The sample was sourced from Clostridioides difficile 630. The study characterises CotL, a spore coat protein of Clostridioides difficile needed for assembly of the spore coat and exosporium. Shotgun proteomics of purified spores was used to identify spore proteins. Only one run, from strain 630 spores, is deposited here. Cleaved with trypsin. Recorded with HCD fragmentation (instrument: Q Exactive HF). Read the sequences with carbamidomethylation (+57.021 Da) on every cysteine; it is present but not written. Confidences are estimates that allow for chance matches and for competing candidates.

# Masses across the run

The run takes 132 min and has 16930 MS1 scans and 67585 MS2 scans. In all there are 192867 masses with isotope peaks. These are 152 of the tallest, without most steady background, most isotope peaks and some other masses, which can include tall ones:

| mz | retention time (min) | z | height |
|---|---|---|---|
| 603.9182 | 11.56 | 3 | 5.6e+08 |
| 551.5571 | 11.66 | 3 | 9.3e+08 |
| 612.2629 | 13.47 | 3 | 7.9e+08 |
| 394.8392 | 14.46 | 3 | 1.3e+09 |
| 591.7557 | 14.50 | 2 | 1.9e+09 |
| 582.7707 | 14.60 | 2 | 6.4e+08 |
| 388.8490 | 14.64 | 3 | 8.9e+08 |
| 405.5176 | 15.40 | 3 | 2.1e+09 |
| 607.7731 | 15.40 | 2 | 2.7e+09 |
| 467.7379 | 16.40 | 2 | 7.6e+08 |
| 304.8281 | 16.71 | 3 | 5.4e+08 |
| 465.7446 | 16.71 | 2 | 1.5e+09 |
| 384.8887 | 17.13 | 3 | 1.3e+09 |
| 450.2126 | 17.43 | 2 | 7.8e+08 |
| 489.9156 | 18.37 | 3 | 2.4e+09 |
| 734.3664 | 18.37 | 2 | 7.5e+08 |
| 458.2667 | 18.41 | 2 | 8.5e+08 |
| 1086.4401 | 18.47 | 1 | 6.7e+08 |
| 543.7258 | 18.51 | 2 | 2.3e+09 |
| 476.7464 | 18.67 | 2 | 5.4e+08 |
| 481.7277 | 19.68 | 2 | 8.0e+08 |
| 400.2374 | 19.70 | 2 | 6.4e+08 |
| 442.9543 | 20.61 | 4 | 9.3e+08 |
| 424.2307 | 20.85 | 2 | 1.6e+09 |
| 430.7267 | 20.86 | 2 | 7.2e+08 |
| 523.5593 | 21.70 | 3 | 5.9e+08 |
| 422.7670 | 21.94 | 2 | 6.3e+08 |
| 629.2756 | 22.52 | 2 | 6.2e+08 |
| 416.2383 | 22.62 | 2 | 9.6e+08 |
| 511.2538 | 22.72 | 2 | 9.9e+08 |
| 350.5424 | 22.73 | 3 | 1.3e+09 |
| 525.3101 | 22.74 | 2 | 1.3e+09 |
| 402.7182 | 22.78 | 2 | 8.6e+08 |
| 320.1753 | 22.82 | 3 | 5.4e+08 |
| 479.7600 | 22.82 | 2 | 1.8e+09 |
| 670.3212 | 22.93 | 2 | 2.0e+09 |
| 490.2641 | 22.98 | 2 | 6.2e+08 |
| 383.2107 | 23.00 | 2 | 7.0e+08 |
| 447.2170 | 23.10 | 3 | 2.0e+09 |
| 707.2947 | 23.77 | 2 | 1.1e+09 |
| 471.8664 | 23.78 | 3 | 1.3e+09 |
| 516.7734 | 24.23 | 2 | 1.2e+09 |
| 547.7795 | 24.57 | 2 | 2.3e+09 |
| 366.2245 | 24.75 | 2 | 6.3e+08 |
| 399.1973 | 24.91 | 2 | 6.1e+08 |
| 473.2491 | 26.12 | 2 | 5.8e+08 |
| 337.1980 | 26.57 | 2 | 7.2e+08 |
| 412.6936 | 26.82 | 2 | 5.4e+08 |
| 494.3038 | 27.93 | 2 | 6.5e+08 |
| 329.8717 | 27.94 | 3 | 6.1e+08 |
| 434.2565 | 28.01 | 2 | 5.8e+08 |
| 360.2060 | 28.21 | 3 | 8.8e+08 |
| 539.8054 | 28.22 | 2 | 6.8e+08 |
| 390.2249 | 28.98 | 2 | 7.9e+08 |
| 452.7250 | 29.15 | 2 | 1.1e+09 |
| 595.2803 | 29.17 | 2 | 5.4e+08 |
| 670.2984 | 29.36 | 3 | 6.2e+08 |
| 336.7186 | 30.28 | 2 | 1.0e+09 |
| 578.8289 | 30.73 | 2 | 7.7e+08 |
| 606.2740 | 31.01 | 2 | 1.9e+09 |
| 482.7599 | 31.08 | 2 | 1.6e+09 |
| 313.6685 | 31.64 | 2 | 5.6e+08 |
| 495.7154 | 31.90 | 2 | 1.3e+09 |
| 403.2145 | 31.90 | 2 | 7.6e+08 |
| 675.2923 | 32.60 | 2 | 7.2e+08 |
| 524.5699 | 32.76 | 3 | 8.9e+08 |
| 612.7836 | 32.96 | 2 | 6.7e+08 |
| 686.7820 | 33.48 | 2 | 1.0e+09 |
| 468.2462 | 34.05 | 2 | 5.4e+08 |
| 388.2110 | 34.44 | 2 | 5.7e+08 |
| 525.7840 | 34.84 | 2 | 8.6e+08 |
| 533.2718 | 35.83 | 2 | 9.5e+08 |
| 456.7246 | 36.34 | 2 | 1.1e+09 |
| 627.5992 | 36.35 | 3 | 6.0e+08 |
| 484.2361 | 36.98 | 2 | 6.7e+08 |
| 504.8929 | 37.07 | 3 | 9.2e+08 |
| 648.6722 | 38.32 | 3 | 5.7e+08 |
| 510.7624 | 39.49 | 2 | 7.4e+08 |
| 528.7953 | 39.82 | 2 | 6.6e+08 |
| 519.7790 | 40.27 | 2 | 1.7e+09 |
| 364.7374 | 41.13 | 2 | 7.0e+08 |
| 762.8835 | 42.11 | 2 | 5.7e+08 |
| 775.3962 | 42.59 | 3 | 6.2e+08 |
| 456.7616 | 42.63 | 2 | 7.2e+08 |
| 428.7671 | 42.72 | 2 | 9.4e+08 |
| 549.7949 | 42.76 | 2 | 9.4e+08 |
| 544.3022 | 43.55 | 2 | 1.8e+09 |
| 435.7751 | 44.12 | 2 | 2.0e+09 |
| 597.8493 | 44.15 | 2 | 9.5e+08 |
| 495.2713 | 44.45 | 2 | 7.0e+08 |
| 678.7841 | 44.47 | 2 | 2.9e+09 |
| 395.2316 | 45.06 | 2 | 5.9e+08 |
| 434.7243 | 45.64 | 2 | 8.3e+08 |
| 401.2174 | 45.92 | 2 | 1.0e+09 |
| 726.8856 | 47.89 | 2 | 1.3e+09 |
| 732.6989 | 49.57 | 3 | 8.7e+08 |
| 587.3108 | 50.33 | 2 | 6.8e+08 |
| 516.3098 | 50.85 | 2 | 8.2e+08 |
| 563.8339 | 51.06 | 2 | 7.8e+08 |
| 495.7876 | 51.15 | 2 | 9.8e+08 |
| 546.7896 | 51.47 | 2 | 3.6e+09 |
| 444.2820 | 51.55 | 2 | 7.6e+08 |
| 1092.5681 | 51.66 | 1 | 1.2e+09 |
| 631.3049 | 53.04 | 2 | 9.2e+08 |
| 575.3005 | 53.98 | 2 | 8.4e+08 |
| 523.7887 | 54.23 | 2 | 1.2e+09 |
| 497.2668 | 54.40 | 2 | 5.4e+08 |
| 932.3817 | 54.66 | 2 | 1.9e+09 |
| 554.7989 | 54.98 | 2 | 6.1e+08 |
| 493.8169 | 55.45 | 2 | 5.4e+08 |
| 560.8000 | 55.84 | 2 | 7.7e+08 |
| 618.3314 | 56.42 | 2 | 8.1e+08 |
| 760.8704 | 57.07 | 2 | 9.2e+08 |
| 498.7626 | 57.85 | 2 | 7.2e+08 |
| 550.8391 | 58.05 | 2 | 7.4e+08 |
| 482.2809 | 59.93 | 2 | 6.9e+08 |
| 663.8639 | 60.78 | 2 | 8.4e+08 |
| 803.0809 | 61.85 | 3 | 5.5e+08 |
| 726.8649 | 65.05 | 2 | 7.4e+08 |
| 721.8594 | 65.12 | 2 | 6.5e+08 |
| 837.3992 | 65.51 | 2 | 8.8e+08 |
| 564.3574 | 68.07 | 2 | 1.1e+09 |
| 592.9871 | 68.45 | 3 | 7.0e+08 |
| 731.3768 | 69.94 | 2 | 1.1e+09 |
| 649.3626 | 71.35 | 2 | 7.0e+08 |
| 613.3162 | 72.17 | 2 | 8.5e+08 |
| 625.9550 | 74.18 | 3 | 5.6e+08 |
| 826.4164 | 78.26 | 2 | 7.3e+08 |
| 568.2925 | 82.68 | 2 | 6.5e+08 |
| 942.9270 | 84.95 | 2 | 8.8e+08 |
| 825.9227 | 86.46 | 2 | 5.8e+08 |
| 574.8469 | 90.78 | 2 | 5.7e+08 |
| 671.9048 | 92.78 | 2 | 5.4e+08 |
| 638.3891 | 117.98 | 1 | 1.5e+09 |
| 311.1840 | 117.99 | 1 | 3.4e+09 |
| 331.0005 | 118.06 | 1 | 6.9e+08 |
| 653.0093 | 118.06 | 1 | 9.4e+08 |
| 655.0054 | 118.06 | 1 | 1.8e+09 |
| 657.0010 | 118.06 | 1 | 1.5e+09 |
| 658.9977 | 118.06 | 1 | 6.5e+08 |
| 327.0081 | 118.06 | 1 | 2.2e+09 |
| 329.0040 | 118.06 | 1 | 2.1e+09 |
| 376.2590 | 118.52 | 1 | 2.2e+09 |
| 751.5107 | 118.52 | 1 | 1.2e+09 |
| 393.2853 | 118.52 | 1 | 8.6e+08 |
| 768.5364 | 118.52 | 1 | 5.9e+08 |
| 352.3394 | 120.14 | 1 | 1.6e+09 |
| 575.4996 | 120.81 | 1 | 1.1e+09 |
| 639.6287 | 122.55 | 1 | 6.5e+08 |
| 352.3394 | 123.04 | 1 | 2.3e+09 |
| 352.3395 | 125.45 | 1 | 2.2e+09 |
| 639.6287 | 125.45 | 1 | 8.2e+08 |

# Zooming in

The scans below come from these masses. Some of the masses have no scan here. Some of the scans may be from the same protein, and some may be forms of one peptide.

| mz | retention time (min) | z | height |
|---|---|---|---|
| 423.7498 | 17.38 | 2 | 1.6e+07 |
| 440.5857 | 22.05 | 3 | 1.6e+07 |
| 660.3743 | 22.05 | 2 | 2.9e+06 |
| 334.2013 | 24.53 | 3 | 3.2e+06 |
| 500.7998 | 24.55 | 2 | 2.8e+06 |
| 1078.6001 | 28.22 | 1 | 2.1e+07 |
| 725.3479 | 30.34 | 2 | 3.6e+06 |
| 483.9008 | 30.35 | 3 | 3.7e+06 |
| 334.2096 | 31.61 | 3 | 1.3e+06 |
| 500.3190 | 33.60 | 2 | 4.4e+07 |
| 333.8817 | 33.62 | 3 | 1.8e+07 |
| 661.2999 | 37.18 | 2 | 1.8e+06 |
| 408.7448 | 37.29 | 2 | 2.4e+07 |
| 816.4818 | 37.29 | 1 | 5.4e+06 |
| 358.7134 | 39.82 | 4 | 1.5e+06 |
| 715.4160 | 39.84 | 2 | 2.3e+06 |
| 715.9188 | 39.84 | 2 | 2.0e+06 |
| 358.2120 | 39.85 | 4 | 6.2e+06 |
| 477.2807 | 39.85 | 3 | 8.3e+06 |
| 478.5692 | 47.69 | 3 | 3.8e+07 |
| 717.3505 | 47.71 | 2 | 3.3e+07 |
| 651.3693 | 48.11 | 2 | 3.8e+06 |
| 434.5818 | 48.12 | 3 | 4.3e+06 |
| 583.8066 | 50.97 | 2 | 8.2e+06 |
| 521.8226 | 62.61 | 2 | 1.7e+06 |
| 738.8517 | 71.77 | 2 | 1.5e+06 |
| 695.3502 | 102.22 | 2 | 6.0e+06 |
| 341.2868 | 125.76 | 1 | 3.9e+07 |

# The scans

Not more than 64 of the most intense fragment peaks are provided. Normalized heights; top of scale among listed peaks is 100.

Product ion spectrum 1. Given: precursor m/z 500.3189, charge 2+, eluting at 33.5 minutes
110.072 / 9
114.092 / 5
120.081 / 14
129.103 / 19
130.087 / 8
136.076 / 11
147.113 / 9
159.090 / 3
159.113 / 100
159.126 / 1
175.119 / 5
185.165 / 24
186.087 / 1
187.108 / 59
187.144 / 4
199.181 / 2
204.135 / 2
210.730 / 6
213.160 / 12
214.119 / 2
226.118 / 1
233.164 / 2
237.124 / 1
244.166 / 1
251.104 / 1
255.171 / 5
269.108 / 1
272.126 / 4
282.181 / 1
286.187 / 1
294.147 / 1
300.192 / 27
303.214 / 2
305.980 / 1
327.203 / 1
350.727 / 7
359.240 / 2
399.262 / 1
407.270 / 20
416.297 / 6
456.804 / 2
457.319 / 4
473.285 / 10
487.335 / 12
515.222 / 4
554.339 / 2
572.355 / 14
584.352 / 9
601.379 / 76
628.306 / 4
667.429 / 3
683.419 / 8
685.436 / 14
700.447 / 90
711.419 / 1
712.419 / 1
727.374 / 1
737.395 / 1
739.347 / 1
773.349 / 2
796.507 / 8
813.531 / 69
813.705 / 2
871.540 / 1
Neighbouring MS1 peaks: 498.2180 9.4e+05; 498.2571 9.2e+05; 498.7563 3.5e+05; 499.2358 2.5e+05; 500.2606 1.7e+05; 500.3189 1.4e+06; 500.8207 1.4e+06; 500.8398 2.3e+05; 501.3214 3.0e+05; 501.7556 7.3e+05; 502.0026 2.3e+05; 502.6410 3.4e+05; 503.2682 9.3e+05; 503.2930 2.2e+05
Proposed peptide: SVIVNALRK
Chance of being right: 99%
Runners-up: none close
Protein: Global transcriptional regulator CodY (codY, Q18BE1)
Fragment matches: 129.103 is y1-H2O, 130.087 is y1-NH3, 147.113 is y1, 159.113 is a2, 185.165 is int. VI-CO, 186.087 is int. NA, 187.108 is b2, 213.160 is int. VI, 214.119 is int. VN, 282.181 is b3-H2O, 286.187 is y2-NH3, 300.192 is b3, 303.214 is y2, 327.203 is int. IVN, 350.727 is y6^2, 399.262 is b4, 407.270 is y7^2, 416.297 is y3, 456.804 is y8^2, 487.335 is y4, 601.379 is y5, 683.419 is y6-NH3, 700.447 is y6, 796.507 is y7-NH3, 813.531 is y7

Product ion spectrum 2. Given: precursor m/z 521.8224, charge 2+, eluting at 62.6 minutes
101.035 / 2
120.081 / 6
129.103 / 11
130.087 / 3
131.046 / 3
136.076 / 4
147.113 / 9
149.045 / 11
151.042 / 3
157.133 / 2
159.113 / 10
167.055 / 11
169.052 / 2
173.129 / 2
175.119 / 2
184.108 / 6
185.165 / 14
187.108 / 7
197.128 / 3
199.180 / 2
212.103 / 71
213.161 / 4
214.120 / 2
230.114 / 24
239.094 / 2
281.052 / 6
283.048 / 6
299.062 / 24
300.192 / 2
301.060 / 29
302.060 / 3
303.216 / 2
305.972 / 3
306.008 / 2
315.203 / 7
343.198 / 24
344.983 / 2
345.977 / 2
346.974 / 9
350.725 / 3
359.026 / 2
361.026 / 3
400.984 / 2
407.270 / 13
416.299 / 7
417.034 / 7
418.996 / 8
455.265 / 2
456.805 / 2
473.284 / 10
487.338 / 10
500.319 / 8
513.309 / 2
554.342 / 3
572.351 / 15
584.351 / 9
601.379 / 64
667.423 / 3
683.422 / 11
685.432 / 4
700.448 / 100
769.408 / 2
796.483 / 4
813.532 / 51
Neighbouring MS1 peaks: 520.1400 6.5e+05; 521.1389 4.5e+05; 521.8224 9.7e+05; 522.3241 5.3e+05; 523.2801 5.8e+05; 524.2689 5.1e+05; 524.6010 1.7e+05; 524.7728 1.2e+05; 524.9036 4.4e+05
Relative to scan 1, this peptide measures about 43.01 Da heavier. The peaks in common include scan 1's y3, y4, y5, y6, y6^2, y7, y7^2 and y8^2. Shifted by that mass: that scan's b2 to 230.114, b3 to 343.198.
Proposed peptide: [Carbamyl]-SVIVNALRK
Chance of being right: 90%
Runners-up: none close
Protein: Global transcriptional regulator CodY (codY, Q18BE1)
Fragment matches: 129.103 is y1-H2O, 130.087 is y1-NH3, 131.046 is b1, 147.113 is y1, 185.165 is int. VI-CO, 212.103 is b2-H2O, 213.161 is int. VI, 214.120 is int. VN, 230.114 is b2, 303.216 is y2, 315.203 is a3, 343.198 is b3, 350.725 is y6^2, 407.270 is y7^2, 416.299 is y3, 456.805 is y8^2, 487.338 is y4, 513.309 is precursor-NH3^2, 584.351 is y5-NH3, 601.379 is y5, 683.422 is y6-NH3, 700.448 is y6, 813.532 is y7

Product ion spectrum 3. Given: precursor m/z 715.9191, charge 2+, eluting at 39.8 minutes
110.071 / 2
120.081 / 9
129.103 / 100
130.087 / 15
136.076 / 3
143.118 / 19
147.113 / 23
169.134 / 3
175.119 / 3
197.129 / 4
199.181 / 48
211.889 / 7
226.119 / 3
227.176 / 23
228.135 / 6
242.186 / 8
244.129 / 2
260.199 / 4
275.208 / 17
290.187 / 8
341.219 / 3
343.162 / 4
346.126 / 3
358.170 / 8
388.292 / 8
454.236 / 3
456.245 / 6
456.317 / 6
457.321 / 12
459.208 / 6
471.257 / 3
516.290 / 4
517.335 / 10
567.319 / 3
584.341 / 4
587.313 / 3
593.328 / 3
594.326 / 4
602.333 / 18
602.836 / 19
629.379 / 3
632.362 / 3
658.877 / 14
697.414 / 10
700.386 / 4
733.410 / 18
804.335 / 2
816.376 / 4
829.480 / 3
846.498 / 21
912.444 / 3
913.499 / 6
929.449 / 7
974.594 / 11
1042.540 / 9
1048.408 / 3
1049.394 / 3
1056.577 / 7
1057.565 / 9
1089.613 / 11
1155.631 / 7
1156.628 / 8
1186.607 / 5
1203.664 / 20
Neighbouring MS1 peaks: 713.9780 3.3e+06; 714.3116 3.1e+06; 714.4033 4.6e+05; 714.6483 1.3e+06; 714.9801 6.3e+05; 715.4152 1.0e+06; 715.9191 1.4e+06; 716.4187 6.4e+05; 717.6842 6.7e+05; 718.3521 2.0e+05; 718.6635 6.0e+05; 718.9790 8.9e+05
Proposed peptide: ILNDKLTDELKK picked at isotope +1
Chance of being right: 99%
Runners-up: none close
Protein: Global transcriptional regulator CodY (codY, Q18BE1)
Fragment matches: 129.103 is y1-H2O, 130.087 is y1-NH3, 147.113 is y1, 199.181 is a2, 227.176 is b2, 228.135 is int. LN, 242.186 is int. KL, 244.129 is int. DK, 275.208 is y2, 341.219 is b3, 343.162 is int. LND, 346.126 is int. TDE, 358.170 is int. NDK, 388.292 is y3, 456.245 is b4, 459.208 is int. LTDE, 471.257 is int. LNDK, 517.335 is y4, 567.319 is b5-NH3, 584.341 is b5, 593.328 is y10-H2O^2, 602.333 is y10^2, 602.836 is y10^2 isotope, 632.362 is y5, 658.877 is y11^2, 733.410 is y6, 846.498 is y7, 913.499 is b8, 974.594 is y8, 1042.540 is b9, 1089.613 is y9, 1155.631 is b10, 1156.628 is b10 isotope, 1203.664 is y10

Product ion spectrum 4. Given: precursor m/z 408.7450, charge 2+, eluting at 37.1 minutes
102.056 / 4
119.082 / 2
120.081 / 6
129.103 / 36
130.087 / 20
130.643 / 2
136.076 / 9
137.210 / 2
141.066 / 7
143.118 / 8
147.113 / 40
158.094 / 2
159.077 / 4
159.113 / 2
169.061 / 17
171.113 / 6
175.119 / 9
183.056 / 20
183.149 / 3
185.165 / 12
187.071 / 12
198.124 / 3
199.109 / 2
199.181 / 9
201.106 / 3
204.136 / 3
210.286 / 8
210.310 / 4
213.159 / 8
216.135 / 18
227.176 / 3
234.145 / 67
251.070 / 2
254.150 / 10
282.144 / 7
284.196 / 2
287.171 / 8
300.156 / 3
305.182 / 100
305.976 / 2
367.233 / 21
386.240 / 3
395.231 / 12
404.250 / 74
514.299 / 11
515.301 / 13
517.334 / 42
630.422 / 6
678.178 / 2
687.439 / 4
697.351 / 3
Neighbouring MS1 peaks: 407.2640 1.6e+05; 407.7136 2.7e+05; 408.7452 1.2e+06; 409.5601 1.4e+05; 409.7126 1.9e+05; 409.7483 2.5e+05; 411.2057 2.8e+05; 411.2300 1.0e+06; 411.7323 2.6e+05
Proposed peptide: EGLLVASK
Chance of being right: 99%
Runners-up: none close
Protein: Global transcriptional regulator CodY (codY, Q18BE1)
Fragment matches: 102.056 is a1, 129.103 is y1-H2O, 130.087 is y1-NH3, 143.118 is int. GL-CO, 147.113 is y1, 159.077 is a2, 169.061 is b2-H2O, 171.113 is int. GL, 185.165 is int. LV-CO, 187.071 is b2, 199.181 is int. LL-CO, 213.159 is int. LV, 216.135 is y2-H2O, 227.176 is int. LL, 234.145 is y2, 282.144 is b3-H2O, 284.196 is int. GLL, 287.171 is y3-H2O, 300.156 is b3, 305.182 is y3, 386.240 is y4-H2O, 395.231 is b4-H2O, 404.250 is y4, 517.334 is y5, 630.422 is y6, 687.439 is y7

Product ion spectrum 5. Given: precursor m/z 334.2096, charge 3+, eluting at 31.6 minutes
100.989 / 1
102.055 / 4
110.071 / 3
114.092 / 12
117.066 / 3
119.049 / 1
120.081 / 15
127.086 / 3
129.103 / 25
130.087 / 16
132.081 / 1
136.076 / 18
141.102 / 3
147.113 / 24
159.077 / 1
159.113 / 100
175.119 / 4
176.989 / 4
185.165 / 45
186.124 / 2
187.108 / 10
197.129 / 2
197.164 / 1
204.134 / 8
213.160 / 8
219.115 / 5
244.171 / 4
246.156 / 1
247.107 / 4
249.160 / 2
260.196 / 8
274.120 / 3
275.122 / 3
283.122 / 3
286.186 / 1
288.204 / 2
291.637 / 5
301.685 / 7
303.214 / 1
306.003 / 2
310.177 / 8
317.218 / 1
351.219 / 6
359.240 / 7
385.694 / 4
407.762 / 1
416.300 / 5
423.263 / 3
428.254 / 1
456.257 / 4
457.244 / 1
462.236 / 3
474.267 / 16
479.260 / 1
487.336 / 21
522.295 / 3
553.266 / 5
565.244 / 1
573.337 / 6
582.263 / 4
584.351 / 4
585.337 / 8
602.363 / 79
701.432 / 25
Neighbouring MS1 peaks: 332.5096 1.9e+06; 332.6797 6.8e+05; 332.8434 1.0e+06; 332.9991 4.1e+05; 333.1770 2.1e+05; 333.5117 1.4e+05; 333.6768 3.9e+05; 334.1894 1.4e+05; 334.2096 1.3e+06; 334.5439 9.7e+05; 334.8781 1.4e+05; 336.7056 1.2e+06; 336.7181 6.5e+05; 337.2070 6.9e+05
Compared with scan 1, the neutral mass is about 0.98 Da heavier. Recurring here: that scan's b2, y1, y2, y3 and y4. Shifted by that mass, divided by the ion's charge: scan 1's y5 to 602.363, y6 to 701.432, y6^2 to 351.219, y7^2 to 407.762.
Proposed peptide: SVIVN[Deamidated]ALRK
Chance of being right: 99%
Runners-up: none close
Protein: Global transcriptional regulator CodY (codY, Q18BE1)
Fragment matches: 129.103 is y1-H2O, 130.087 is y1-NH3, 147.113 is y1, 159.113 is a2, 185.165 is int. VI-CO, 187.108 is b2, 213.160 is int. VI, 244.171 is y4^2, 286.186 is y2-NH3, 301.685 is y5^2, 303.214 is y2, 351.219 is y6^2, 407.762 is y7^2, 416.300 is y3, 456.257 is int. N[Deamidated]ALR, 487.336 is y4, 585.337 is y5-NH3, 602.363 is y5, 701.432 is y6

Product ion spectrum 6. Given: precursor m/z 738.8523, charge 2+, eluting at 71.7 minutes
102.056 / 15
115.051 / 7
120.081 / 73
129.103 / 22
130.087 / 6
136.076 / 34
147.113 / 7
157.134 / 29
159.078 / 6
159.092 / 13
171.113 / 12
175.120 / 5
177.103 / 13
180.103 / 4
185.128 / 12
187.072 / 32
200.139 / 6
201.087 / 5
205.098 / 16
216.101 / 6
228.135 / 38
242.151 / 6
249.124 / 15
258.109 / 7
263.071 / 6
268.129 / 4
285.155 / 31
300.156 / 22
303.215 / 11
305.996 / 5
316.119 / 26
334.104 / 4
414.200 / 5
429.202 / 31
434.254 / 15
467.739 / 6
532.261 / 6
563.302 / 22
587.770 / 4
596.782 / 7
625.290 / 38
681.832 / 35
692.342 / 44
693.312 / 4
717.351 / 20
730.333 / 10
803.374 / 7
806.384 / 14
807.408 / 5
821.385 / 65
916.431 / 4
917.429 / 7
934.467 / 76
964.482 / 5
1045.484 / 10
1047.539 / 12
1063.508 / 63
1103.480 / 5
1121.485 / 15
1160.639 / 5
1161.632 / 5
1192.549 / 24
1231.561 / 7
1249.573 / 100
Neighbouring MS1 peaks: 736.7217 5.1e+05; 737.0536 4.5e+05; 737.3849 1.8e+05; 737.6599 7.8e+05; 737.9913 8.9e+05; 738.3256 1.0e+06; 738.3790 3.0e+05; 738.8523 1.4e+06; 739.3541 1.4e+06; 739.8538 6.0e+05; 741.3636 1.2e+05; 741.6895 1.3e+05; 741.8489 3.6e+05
Proposed peptide: [Carbamyl]-AIGEELEEEMRK
Chance of being right: 85%
Runners-up: anything else, probability 15%
Protein: Global transcriptional regulator CodY (codY, Q18BE1)
Fragment matches: 102.056 is imm E, 115.051 is b1, 129.103 is y1-H2O, 130.087 is y1-NH3, 147.113 is y1, 159.078 is int. GE-CO, 171.113 is int. IG, 187.072 is int. GE, 200.139 is a2, 228.135 is b2, 285.155 is b3, 300.156 is int. IGE, 303.215 is y2, 414.200 is b4, 429.202 is int. IGEE, 434.254 is y3, 467.739 is y7^2, 532.261 is y8^2, 563.302 is y4, 587.770 is y9-H2O^2, 596.782 is y9^2, 625.290 is y10^2, 681.832 is y11^2, 692.342 is y5, 730.333 is precursor-NH3^2, 803.374 is y6-H2O, 821.385 is y6, 917.429 is y7-NH3, 934.467 is y7, 1045.484 is y8-H2O, 1063.508 is y8, 1192.549 is y9, 1231.561 is y10-H2O, 1249.573 is y10

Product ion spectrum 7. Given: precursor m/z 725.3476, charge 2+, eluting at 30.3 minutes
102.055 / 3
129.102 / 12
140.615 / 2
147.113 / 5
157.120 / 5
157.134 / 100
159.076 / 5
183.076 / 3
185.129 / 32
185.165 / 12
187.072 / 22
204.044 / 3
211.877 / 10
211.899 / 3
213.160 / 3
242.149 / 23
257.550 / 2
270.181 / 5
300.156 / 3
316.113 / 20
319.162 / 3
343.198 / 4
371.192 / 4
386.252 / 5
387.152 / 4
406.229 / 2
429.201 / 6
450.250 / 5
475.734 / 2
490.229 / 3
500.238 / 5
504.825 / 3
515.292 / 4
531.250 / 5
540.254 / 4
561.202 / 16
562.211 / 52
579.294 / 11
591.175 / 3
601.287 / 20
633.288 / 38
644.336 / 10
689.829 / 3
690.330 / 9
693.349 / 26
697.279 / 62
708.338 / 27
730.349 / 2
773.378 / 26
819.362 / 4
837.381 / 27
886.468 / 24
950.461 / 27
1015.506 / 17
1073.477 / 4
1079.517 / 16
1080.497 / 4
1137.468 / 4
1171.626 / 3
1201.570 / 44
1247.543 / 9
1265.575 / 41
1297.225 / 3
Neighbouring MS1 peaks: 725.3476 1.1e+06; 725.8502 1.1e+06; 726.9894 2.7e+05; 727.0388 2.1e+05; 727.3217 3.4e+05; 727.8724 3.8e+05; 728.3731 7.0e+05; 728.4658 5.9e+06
Proposed peptide: AIGEELEEEM[Oxidation]RK
Chance of being right: 99%
Runners-up: none close
Protein: Global transcriptional regulator CodY (codY, Q18BE1)
Fragment matches: 102.055 is imm E, 129.102 is y1-H2O, 147.113 is y1, 157.134 is a2, 159.076 is int. GE-CO, 185.129 is b2, 187.072 is int. GE, 242.149 is b3, 300.156 is int. IGE, 316.113 is int. GEE, 343.198 is a4, 371.192 is b4, 386.252 is y3-CH4SO, 429.201 is int. IGEE, 450.250 is y3, 475.734 is y7^2, 500.238 is b5, 515.292 is y4-CH4SO, 531.250 is y8-H2O^2, 540.254 is y8^2, 579.294 is y4, 601.287 is y10-CH4SO^2, 633.288 is y10^2, 644.336 is y5-CH4SO, 689.829 is y11^2, 690.330 is y5-H2O, 693.349 is precursor-CH4SO^2, 708.338 is y5, 773.378 is y6-CH4SO, 819.362 is y6-H2O, 837.381 is y6, 886.468 is y7-CH4SO, 950.461 is y7, 1015.506 is y8-CH4SO, 1079.517 is y8, 1201.570 is y10-CH4SO, 1247.543 is y10-H2O, 1265.575 is y10

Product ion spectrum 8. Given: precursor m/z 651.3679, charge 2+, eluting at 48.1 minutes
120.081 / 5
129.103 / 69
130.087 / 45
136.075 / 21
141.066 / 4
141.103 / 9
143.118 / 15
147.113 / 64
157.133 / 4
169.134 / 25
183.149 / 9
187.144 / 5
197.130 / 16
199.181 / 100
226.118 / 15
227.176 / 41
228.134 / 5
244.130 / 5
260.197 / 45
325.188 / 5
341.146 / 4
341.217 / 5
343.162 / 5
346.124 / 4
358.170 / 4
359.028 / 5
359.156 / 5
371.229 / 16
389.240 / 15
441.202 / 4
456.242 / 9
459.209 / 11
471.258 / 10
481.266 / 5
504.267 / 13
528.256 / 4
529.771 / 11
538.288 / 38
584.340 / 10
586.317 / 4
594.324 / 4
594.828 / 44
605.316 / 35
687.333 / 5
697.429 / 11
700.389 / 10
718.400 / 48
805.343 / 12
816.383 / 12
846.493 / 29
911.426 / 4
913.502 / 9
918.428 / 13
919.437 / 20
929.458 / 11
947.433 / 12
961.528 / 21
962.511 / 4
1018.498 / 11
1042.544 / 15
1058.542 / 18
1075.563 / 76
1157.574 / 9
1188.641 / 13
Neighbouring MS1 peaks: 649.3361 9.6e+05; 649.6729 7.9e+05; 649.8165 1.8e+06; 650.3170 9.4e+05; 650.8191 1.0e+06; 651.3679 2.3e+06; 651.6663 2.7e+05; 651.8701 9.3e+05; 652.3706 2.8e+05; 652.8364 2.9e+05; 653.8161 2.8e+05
Proposed peptide: ILNDKLTDELK
Chance of being right: 99%
Runners-up: none close
Protein: Global transcriptional regulator CodY (codY, Q18BE1)
Fragment matches: 129.103 is y1-H2O, 130.087 is y1-NH3, 147.113 is y1, 199.181 is a2, 227.176 is b2, 228.134 is int. LN, 244.130 is int. DK, 260.197 is y2, 341.217 is b3, 343.162 is int. LND, 346.124 is int. TDE, 358.170 is int. NDK, 371.229 is y3-H2O, 389.240 is y3, 456.242 is b4, 459.209 is int. LTDE, 471.258 is int. LNDK, 481.266 is y8^2, 504.267 is y4, 529.771 is y9-NH3^2, 538.288 is y9^2, 584.340 is b5, 586.317 is y10-NH3^2, 594.828 is y10^2, 605.316 is y5, 697.429 is b6, 700.389 is y6-H2O, 718.400 is y6, 846.493 is y7, 913.502 is b8, 961.528 is y8, 1042.544 is b9, 1058.542 is y9-NH3, 1075.563 is y9, 1188.641 is y10

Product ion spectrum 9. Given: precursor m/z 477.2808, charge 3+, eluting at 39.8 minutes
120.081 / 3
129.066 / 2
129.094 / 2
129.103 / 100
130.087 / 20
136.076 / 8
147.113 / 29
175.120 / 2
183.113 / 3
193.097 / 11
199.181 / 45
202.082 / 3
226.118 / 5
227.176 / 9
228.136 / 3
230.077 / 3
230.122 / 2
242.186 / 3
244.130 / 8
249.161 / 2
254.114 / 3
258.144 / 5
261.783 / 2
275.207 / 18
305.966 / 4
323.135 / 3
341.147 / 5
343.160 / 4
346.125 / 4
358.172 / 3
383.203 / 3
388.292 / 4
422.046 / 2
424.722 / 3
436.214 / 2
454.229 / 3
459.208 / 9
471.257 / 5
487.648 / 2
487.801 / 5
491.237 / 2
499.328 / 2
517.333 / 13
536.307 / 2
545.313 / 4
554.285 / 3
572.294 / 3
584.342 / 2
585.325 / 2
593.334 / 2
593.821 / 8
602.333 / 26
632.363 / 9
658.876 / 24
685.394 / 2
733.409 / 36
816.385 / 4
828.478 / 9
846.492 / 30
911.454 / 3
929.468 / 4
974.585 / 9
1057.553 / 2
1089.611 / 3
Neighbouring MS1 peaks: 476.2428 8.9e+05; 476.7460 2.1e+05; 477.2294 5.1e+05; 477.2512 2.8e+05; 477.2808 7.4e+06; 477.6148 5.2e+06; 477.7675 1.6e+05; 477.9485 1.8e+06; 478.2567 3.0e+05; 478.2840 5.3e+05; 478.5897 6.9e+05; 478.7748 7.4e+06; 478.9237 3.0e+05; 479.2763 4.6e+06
Compared with scan 8, this peptide measures about 128.10 Da heavier. The peaks in common include that scan's b2, b5 and y1. Shifted by that mass: that scan's y2 to 388.292 (y3 here), y3 to 517.333 (y4 here), y4 to 632.363 (y5 here), y5 to 733.409 (y6 here), y6 to 846.492 (y7 here).
Proposed peptide: ILNDKLTDELKK
Chance of being right: 99%
Runners-up: none close
Protein: Global transcriptional regulator CodY (codY, Q18BE1)
Fragment matches: 129.103 is y1-H2O, 130.087 is y1-NH3, 147.113 is y1, 199.181 is a2, 202.082 is int. ND-CO, 227.176 is b2, 228.136 is int. LN, 230.077 is int. ND, 242.186 is int. KL, 244.130 is int. DK, 275.207 is y2, 343.160 is int. LND, 346.125 is int. TDE, 358.172 is int. NDK, 388.292 is y3, 459.208 is int. LTDE, 471.257 is int. LNDK, 487.801 is y8^2, 499.328 is y4-H2O, 517.333 is y4, 536.307 is y9-H2O^2, 545.313 is y9^2, 584.342 is b5, 593.334 is y10-H2O^2, 593.821 is y10-NH3^2, 602.333 is y10^2, 632.363 is y5, 658.876 is y11^2, 733.409 is y6, 828.478 is y7-H2O, 846.492 is y7, 974.585 is y8, 1089.611 is y9

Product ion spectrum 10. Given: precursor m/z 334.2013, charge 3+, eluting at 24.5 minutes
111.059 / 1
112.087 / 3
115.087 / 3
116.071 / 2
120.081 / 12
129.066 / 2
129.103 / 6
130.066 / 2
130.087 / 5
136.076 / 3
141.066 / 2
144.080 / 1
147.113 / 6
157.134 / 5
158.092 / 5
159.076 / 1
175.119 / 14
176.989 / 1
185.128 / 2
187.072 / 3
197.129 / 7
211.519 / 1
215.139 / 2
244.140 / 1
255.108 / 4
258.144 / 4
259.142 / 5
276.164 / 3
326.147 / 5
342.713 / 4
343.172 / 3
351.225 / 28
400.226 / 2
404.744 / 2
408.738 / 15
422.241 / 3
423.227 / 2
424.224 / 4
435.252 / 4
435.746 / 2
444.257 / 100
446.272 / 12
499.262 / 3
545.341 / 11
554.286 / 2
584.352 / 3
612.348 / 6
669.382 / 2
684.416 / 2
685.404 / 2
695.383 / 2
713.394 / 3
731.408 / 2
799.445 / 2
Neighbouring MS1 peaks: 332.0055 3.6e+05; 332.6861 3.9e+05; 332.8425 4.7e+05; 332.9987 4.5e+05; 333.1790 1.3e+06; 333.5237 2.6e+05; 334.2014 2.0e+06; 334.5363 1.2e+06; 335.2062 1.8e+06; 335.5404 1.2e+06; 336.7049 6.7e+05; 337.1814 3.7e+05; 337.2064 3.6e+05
Proposed peptide: IADRVGITR
Chance of being right: 99%
Runners-up: none close
Protein: Global transcriptional regulator CodY (codY, Q18BE1)
Fragment matches: 112.087 is imm R-NH3, 157.134 is a2, 158.092 is y1-NH3, 159.076 is int. AD-CO, 175.119 is y1, 185.128 is b2, 187.072 is int. AD, 197.129 is int. IT-H2O, 215.139 is int. IT, 259.142 is y2-NH3, 276.164 is y2, 342.713 is y6-NH3^2, 343.172 is int. ADR, 351.225 is y6^2, 400.226 is y7-NH3^2, 408.738 is y7^2, 435.252 is y8-H2O^2, 435.746 is y8-NH3^2, 444.257 is y8^2, 446.272 is y4, 545.341 is y5, 584.352 is a6, 612.348 is b6, 684.416 is y6-NH3, 799.445 is y7-NH3

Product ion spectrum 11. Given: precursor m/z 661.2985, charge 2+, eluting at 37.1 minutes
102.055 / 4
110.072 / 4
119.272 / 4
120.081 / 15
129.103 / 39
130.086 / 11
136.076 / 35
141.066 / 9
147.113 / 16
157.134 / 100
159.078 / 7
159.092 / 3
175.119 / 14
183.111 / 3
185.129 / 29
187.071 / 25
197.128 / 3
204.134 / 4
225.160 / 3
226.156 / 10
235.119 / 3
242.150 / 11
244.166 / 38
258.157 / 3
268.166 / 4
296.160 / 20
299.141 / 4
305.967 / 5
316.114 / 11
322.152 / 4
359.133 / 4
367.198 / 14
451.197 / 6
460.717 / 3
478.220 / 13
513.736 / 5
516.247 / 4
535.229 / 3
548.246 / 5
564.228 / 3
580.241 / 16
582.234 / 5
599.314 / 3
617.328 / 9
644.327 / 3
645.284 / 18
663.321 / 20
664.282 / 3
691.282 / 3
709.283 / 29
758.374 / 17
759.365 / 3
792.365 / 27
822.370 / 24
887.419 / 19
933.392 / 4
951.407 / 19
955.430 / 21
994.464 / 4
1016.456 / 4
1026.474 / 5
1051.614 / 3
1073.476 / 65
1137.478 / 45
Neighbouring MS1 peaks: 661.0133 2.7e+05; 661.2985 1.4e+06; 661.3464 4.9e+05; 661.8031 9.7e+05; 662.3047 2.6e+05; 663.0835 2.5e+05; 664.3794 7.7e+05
Against scan 7, the neutral mass is about 128.10 Da lighter. Recurring here: scan 7's b2 and b3. Moved by the same mass: scan 7's y3 to 322.152 (y2 here), y4 to 451.197 (y3 here), y5 to 580.241 (y4 here), y6 to 709.283 (y5 here), y7 to 822.370 (y6 here).
Proposed peptide: AIGEELEEEM[Oxidation]R
Chance of being right: 99%
Runners-up: none close
Protein: Global transcriptional regulator CodY (codY, Q18BE1)
Fragment matches: 102.055 is imm E, 157.134 is a2, 175.119 is y1, 185.129 is b2, 242.150 is b3, 258.157 is y2-CH4SO, 316.114 is int. GEE, 322.152 is y2, 451.197 is y3, 580.241 is y4, 645.284 is y5-CH4SO, 691.282 is y5-H2O, 709.283 is y5, 758.374 is y6-CH4SO, 822.370 is y6, 933.392 is y7-H2O, 951.407 is y7, 1016.456 is y8-CH4SO, 1073.476 is y9-CH4SO, 1137.478 is y9

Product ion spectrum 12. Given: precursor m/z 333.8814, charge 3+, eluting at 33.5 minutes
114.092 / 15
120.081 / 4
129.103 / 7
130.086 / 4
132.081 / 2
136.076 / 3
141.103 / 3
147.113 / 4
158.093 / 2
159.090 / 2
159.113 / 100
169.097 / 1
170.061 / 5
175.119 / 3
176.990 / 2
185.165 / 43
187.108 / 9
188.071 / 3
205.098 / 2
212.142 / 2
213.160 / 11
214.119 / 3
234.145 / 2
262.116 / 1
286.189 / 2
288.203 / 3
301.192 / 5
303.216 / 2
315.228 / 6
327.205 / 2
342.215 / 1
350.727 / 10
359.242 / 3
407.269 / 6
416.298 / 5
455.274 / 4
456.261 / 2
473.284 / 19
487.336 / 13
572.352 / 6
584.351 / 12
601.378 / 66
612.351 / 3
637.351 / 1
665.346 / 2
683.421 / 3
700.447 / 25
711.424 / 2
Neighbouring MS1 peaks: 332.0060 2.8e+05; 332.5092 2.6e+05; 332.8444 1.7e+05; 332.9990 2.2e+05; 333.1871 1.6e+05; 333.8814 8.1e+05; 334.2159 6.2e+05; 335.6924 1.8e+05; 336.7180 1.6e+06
The same neutral mass as scan 1, in a different charge state and at about the same time. Recurring here: scan 1's y1, y2, y3, y4, y5, y6, y6^2 and y7^2.
Proposed peptide: SVIVNALRK
Chance of being right: 99%
Runners-up: none close
Protein: Global transcriptional regulator CodY (codY, Q18BE1)
Fragment matches: 129.103 is y1-H2O, 130.086 is y1-NH3, 147.113 is y1, 159.113 is a2, 169.097 is b2-H2O, 185.165 is int. VI-CO, 187.108 is b2, 213.160 is int. VI, 214.119 is int. VN, 286.189 is y2-NH3, 301.192 is y5^2, 303.216 is y2, 327.205 is int. IVN, 342.215 is y6-NH3^2, 350.727 is y6^2, 407.269 is y7^2, 416.298 is y3, 455.274 is int. NALR, 487.336 is y4, 601.378 is y5, 683.421 is y6-NH3, 700.447 is y6

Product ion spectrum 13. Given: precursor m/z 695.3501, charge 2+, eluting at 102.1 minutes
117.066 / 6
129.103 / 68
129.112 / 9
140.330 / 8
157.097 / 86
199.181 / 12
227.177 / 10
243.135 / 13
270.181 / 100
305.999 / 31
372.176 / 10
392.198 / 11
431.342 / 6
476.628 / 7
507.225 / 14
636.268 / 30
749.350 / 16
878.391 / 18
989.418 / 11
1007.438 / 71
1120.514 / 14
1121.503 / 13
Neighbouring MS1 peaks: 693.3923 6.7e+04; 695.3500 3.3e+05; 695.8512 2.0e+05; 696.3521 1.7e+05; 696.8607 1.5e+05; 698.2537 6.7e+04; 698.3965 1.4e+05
Proposed peptide: none found

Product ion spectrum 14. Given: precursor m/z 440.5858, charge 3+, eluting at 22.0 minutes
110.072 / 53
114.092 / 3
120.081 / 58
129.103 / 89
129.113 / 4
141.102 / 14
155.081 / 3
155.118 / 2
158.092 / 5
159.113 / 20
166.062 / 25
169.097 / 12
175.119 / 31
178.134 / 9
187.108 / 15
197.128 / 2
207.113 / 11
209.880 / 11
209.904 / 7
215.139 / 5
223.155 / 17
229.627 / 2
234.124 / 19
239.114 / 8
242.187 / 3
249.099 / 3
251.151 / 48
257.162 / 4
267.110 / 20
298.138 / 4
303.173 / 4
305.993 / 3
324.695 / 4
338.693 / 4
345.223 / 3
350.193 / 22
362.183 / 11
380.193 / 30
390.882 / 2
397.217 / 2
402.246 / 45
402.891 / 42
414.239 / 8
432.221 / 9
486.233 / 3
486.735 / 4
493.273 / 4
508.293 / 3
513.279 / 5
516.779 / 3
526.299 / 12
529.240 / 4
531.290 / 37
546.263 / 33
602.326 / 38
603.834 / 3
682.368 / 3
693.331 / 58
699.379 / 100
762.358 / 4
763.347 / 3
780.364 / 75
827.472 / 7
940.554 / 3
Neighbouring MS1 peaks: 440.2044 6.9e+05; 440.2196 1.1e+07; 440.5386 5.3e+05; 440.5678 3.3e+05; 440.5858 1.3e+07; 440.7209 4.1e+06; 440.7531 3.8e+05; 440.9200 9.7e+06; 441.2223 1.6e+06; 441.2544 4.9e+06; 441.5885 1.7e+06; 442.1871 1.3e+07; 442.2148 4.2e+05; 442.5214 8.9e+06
Proposed peptide: LHELKPAEGAVR
Chance of being right: 99%
Runners-up: none close
Protein: Large ribosomal subunit protein uL15 (rplO, Q18CH7)
Fragment matches: 110.072 is imm H, 129.113 is imm R, 141.102 is int. PA-CO, 158.092 is y1-NH3, 169.097 is int. PA, 175.119 is y1, 223.155 is a2, 239.114 is int. HE-CO, 242.187 is int. LK, 249.099 is int. HE-H2O, 251.151 is b2, 257.162 is y2-NH3, 267.110 is int. HE, 298.138 is int. PAE, 345.223 is y3, 350.193 is y7^2, 362.183 is b3-H2O, 380.193 is b3, 402.246 is y4, 402.891 is y11^3, 414.239 is y8^2, 493.273 is b4, 513.279 is y5-H2O, 526.299 is y10-H2O^2, 531.290 is y5, 602.326 is y6, 603.834 is y11^2, 699.379 is y7, 827.472 is y8, 940.554 is y9

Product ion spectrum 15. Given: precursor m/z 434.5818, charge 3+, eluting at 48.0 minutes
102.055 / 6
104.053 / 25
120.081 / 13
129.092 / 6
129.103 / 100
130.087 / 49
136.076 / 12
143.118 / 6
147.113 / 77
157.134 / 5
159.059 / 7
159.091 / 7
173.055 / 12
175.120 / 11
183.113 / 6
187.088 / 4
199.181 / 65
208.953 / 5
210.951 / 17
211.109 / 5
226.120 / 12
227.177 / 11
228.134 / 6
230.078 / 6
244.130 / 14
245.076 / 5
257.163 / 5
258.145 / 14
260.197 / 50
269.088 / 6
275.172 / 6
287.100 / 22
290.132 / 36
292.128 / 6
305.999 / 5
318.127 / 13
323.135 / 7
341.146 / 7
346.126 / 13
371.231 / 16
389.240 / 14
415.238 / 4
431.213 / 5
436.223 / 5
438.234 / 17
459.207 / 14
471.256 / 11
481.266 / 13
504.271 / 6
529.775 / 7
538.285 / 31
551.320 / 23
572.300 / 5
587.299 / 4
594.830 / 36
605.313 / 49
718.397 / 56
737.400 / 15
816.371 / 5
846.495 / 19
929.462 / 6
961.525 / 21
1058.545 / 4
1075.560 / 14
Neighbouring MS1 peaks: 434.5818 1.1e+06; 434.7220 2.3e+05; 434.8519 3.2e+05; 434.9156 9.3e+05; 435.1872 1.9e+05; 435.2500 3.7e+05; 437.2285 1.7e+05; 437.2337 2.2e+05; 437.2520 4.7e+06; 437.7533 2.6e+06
The same neutral mass as scan 8, at another charge and at about the same time. The peaks in common include that scan's y5, y6, y7, y8, y8^2, y9, y9^2 and y10^2.
Proposed peptide: ILNDKLTDELK
Chance of being right: 99%
Runners-up: none close
Protein: Global transcriptional regulator CodY (codY, Q18BE1)
Fragment matches: 102.055 is imm E, 129.103 is y1-H2O, 130.087 is y1-NH3, 147.113 is y1, 199.181 is a2, 227.177 is b2, 228.134 is int. LN, 230.078 is int. ND, 244.130 is int. DK, 245.076 is int. DE, 260.197 is y2, 346.126 is int. TDE, 371.231 is y3-H2O, 389.240 is y3, 415.238 is y7-NH3^2, 438.234 is b4-H2O, 459.207 is int. LTDE, 471.256 is int. LNDK, 481.266 is y8^2, 504.271 is y4, 529.775 is y9-NH3^2, 538.285 is y9^2, 587.299 is y5-H2O, 594.830 is y10^2, 605.313 is y5, 718.397 is y6, 846.495 is y7, 961.525 is y8, 1058.545 is y9-NH3, 1075.560 is y9

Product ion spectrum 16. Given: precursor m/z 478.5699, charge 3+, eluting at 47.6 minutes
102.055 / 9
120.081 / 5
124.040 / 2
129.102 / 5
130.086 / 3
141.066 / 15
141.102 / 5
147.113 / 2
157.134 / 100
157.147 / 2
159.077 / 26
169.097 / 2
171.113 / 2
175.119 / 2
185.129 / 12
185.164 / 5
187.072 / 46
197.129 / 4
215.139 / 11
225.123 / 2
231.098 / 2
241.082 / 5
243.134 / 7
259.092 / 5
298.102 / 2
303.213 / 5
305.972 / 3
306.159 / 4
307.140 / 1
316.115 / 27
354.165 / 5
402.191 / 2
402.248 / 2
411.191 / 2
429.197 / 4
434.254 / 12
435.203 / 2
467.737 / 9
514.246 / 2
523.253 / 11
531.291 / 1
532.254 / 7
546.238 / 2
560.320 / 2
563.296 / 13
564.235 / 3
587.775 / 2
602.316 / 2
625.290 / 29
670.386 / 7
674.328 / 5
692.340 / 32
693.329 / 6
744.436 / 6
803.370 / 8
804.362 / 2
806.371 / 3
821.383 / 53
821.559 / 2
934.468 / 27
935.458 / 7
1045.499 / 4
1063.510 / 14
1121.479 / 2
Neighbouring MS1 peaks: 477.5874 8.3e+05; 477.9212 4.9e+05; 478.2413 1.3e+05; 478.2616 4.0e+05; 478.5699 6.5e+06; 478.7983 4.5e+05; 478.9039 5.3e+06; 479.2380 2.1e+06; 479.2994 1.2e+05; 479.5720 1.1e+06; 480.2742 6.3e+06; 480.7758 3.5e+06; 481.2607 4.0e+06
Compared with scan 7, the neutral mass is about 15.99 Da lighter. The peaks in common include that scan's b2 and y1. Moved by the same mass: scan 7's y3 to 434.254, y4 to 563.296, y5 to 692.340, y6 to 821.383, y7 to 934.468.
Proposed peptide: AIGEELEEEMRK
Chance of being right: 99%
Runners-up: none close
Protein: Global transcriptional regulator CodY (codY, Q18BE1)
Fragment matches: 102.055 is imm E, 129.102 is y1-H2O, 130.086 is y1-NH3, 147.113 is y1, 157.134 is a2, 159.077 is int. GE-CO, 171.113 is int. IG, 185.129 is b2, 187.072 is int. GE, 215.139 is int. EL-CO, 225.123 is int. EL-H2O, 231.098 is int. EE-CO, 241.082 is int. EE-H2O, 243.134 is int. EL, 259.092 is int. EE, 298.102 is int. GEE-H2O, 303.213 is y2, 316.115 is int. GEE, 402.191 is y6-H2O^2, 411.191 is y6^2, 429.197 is int. IGEE, 434.254 is y3, 467.737 is y7^2, 523.253 is y8-H2O^2, 532.254 is y8^2, 546.238 is int. EEMR, 563.296 is y4, 587.775 is y9-H2O^2, 625.290 is y10^2, 674.328 is y5-H2O, 692.340 is y5, 803.370 is y6-H2O, 804.362 is y6-NH3, 821.383 is y6, 934.468 is y7, 1045.499 is y8-H2O, 1063.510 is y8

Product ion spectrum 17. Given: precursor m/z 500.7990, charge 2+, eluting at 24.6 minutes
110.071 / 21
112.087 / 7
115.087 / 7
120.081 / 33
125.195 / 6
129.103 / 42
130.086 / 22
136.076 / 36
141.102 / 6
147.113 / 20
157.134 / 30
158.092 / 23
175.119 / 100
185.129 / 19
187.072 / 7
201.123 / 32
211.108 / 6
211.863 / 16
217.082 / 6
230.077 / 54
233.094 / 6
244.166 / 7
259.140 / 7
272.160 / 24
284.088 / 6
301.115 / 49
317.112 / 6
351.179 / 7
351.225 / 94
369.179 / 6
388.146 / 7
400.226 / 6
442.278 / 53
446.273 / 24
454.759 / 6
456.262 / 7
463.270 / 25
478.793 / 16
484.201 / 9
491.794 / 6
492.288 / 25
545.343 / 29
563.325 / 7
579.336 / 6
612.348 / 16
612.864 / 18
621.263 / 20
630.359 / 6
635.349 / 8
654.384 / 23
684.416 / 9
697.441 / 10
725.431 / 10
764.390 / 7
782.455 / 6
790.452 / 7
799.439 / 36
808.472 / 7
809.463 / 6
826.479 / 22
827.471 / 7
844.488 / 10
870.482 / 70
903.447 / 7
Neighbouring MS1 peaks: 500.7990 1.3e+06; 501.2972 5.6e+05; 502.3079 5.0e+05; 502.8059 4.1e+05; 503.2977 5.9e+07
The same neutral mass as scan 10, in a different charge state and at about the same time. The peaks in common include scan 10's b2, b6, y1, y4, y5 and y6^2.
Proposed peptide: IADRVGITR
Chance of being right: 99%
Runners-up: none close
Protein: Global transcriptional regulator CodY (codY, Q18BE1)
Fragment matches: 112.087 is imm R-NH3, 157.134 is a2, 158.092 is y1-NH3, 175.119 is y1, 185.129 is b2, 187.072 is int. AD, 259.140 is y2-NH3, 272.160 is a3, 351.225 is y6^2, 400.226 is y7-NH3^2, 446.273 is y4, 456.262 is b4, 491.794 is precursor-H2O^2, 492.288 is precursor-NH3^2, 545.343 is y5, 612.348 is b6, 684.416 is y6-NH3, 697.441 is a7, 725.431 is b7, 799.439 is y7-NH3, 808.472 is b8-H2O, 826.479 is b8, 870.482 is y8-NH3

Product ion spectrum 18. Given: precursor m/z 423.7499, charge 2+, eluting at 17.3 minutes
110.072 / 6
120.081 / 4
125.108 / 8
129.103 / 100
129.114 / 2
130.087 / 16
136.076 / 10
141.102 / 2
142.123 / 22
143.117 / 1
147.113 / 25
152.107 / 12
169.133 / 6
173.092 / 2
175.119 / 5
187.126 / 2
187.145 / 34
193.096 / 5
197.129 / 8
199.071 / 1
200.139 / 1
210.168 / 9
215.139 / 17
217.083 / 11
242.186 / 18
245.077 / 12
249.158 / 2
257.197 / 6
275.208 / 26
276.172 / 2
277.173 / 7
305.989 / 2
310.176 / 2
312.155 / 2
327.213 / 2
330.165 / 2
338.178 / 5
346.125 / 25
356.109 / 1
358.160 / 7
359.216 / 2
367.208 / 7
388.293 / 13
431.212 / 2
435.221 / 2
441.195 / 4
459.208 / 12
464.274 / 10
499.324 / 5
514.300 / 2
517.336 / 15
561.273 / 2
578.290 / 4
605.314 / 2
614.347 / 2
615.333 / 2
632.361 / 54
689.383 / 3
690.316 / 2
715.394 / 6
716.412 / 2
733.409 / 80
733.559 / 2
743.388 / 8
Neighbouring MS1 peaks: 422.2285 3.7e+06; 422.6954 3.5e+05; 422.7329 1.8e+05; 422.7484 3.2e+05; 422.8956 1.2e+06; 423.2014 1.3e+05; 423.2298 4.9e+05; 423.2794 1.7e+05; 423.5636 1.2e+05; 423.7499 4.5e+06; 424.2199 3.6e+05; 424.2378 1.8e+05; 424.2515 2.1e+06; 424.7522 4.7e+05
Compared with scan 9, the neutral mass is about 583.34 Da lighter. Recurring here: that scan's y1, y2, y3, y4, y5 and y6. Shifted by that mass, divided by the ion's charge: that scan's y11^2 to 367.208 (y6^2 here).
Proposed peptide: LTDELKK
Chance of being right: 99%
Runners-up: none close
Protein: Global transcriptional regulator CodY (codY, Q18BE1)
Fragment matches: 129.103 is y1-H2O, 130.087 is y1-NH3, 147.113 is y1, 187.145 is a2, 197.129 is b2-H2O, 199.071 is int. TD-H2O, 215.139 is b2, 217.083 is int. TD, 242.186 is int. LK, 245.077 is int. DE, 257.197 is y2-H2O, 275.208 is y2, 312.155 is b3-H2O, 330.165 is b3, 346.125 is int. TDE, 358.160 is int. DEL, 367.208 is y6^2, 388.293 is y3, 431.212 is a4, 441.195 is b4-H2O, 459.208 is b4, 499.324 is y4-H2O, 517.336 is y4, 614.347 is y5-H2O, 615.333 is y5-NH3, 632.361 is y5, 715.394 is y6-H2O, 733.409 is y6

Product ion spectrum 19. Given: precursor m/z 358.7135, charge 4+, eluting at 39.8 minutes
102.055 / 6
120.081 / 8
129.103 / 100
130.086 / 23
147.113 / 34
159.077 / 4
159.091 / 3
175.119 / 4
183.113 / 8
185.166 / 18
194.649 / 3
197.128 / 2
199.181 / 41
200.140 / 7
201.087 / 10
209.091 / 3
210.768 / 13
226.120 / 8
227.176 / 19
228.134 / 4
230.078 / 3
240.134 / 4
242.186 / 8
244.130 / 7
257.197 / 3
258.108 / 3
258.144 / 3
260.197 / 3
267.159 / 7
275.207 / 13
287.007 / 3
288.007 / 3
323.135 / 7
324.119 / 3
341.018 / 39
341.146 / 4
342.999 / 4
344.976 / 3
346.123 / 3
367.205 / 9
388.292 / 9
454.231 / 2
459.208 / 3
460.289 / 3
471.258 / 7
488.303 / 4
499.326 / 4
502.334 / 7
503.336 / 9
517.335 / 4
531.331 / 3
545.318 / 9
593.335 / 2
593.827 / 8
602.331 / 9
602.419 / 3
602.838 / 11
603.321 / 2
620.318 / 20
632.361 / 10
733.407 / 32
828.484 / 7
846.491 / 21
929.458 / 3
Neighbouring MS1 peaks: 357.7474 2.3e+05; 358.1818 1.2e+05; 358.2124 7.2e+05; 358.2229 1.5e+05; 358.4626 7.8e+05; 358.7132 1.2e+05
Proposed peptide: ILNDKLTDELKK picked at isotope +2
Chance of being right: 99%
Runners-up: none close
Protein: Global transcriptional regulator CodY (codY, Q18BE1)
Fragment matches: 102.055 is imm E, 129.103 is y1-H2O, 130.086 is y1-NH3, 147.113 is y1, 194.649 is y3^2, 199.181 is a2, 200.140 is int. LN-CO, 227.176 is b2, 228.134 is int. LN, 230.078 is int. ND, 242.186 is int. KL, 244.130 is int. DK, 257.197 is y2-H2O, 275.207 is y2, 346.123 is int. TDE, 367.205 is y6^2, 388.292 is y3, 459.208 is int. LTDE, 471.258 is int. LNDK, 499.326 is y4-H2O, 517.335 is y4, 545.318 is y9^2, 593.335 is y10-H2O^2, 593.827 is y10-NH3^2, 602.331 is y10^2, 602.838 is y10^2 isotope, 632.361 is y5, 733.407 is y6, 828.484 is y7-H2O, 846.491 is y7

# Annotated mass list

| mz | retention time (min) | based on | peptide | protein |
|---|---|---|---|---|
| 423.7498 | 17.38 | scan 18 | LTDELKK | codY |
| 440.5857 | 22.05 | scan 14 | LHELKPAEGAVR | rplO |
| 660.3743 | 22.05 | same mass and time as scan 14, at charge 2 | LHELKPAEGAVR | rplO |
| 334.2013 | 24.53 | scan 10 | IADRVGITR | codY |
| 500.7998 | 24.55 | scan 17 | IADRVGITR | codY |
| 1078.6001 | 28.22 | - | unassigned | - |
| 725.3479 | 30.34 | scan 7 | AIGEELEEEM[Oxidation]RK | codY |
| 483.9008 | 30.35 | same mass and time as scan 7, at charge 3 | AIGEELEEEM[Oxidation]RK | codY |
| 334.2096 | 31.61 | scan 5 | SVIVN[Deamidated]ALRK | codY |
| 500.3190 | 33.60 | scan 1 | SVIVNALRK | codY |
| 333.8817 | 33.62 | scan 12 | SVIVNALRK | codY |
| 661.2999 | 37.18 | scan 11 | AIGEELEEEM[Oxidation]R | codY |
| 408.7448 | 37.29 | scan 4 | EGLLVASK | codY |
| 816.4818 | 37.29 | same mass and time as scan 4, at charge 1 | EGLLVASK | codY |
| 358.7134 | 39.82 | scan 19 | ILNDKLTDELKK picked at isotope +2 | codY |
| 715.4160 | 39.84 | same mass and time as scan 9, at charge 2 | ILNDKLTDELKK | codY |
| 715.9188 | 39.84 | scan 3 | ILNDKLTDELKK picked at isotope +1 | codY |
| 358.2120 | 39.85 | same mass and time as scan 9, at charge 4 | ILNDKLTDELKK | codY |
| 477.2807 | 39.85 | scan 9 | ILNDKLTDELKK | codY |
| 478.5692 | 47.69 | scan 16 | AIGEELEEEMRK | codY |
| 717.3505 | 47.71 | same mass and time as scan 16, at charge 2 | AIGEELEEEMRK | codY |
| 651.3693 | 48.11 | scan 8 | ILNDKLTDELK | codY |
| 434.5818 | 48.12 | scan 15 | ILNDKLTDELK | codY |
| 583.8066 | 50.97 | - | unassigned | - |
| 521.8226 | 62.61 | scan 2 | [Carbamyl]-SVIVNALRK | codY |
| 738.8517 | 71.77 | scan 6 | [Carbamyl]-AIGEELEEEMRK | codY |
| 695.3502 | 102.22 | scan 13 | unassigned | - |
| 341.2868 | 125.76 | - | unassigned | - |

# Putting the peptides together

- Scans 1, 2, 3, 4, 5, 6, 7, 8, 9, 10, 11, 12, 15, 16, 17, 18 and 19: 8 peptides of Global transcriptional regulator CodY (codY, Q18BE1). These scans cover residues 158-169, 199-224 and 245-256 of its 261 residues.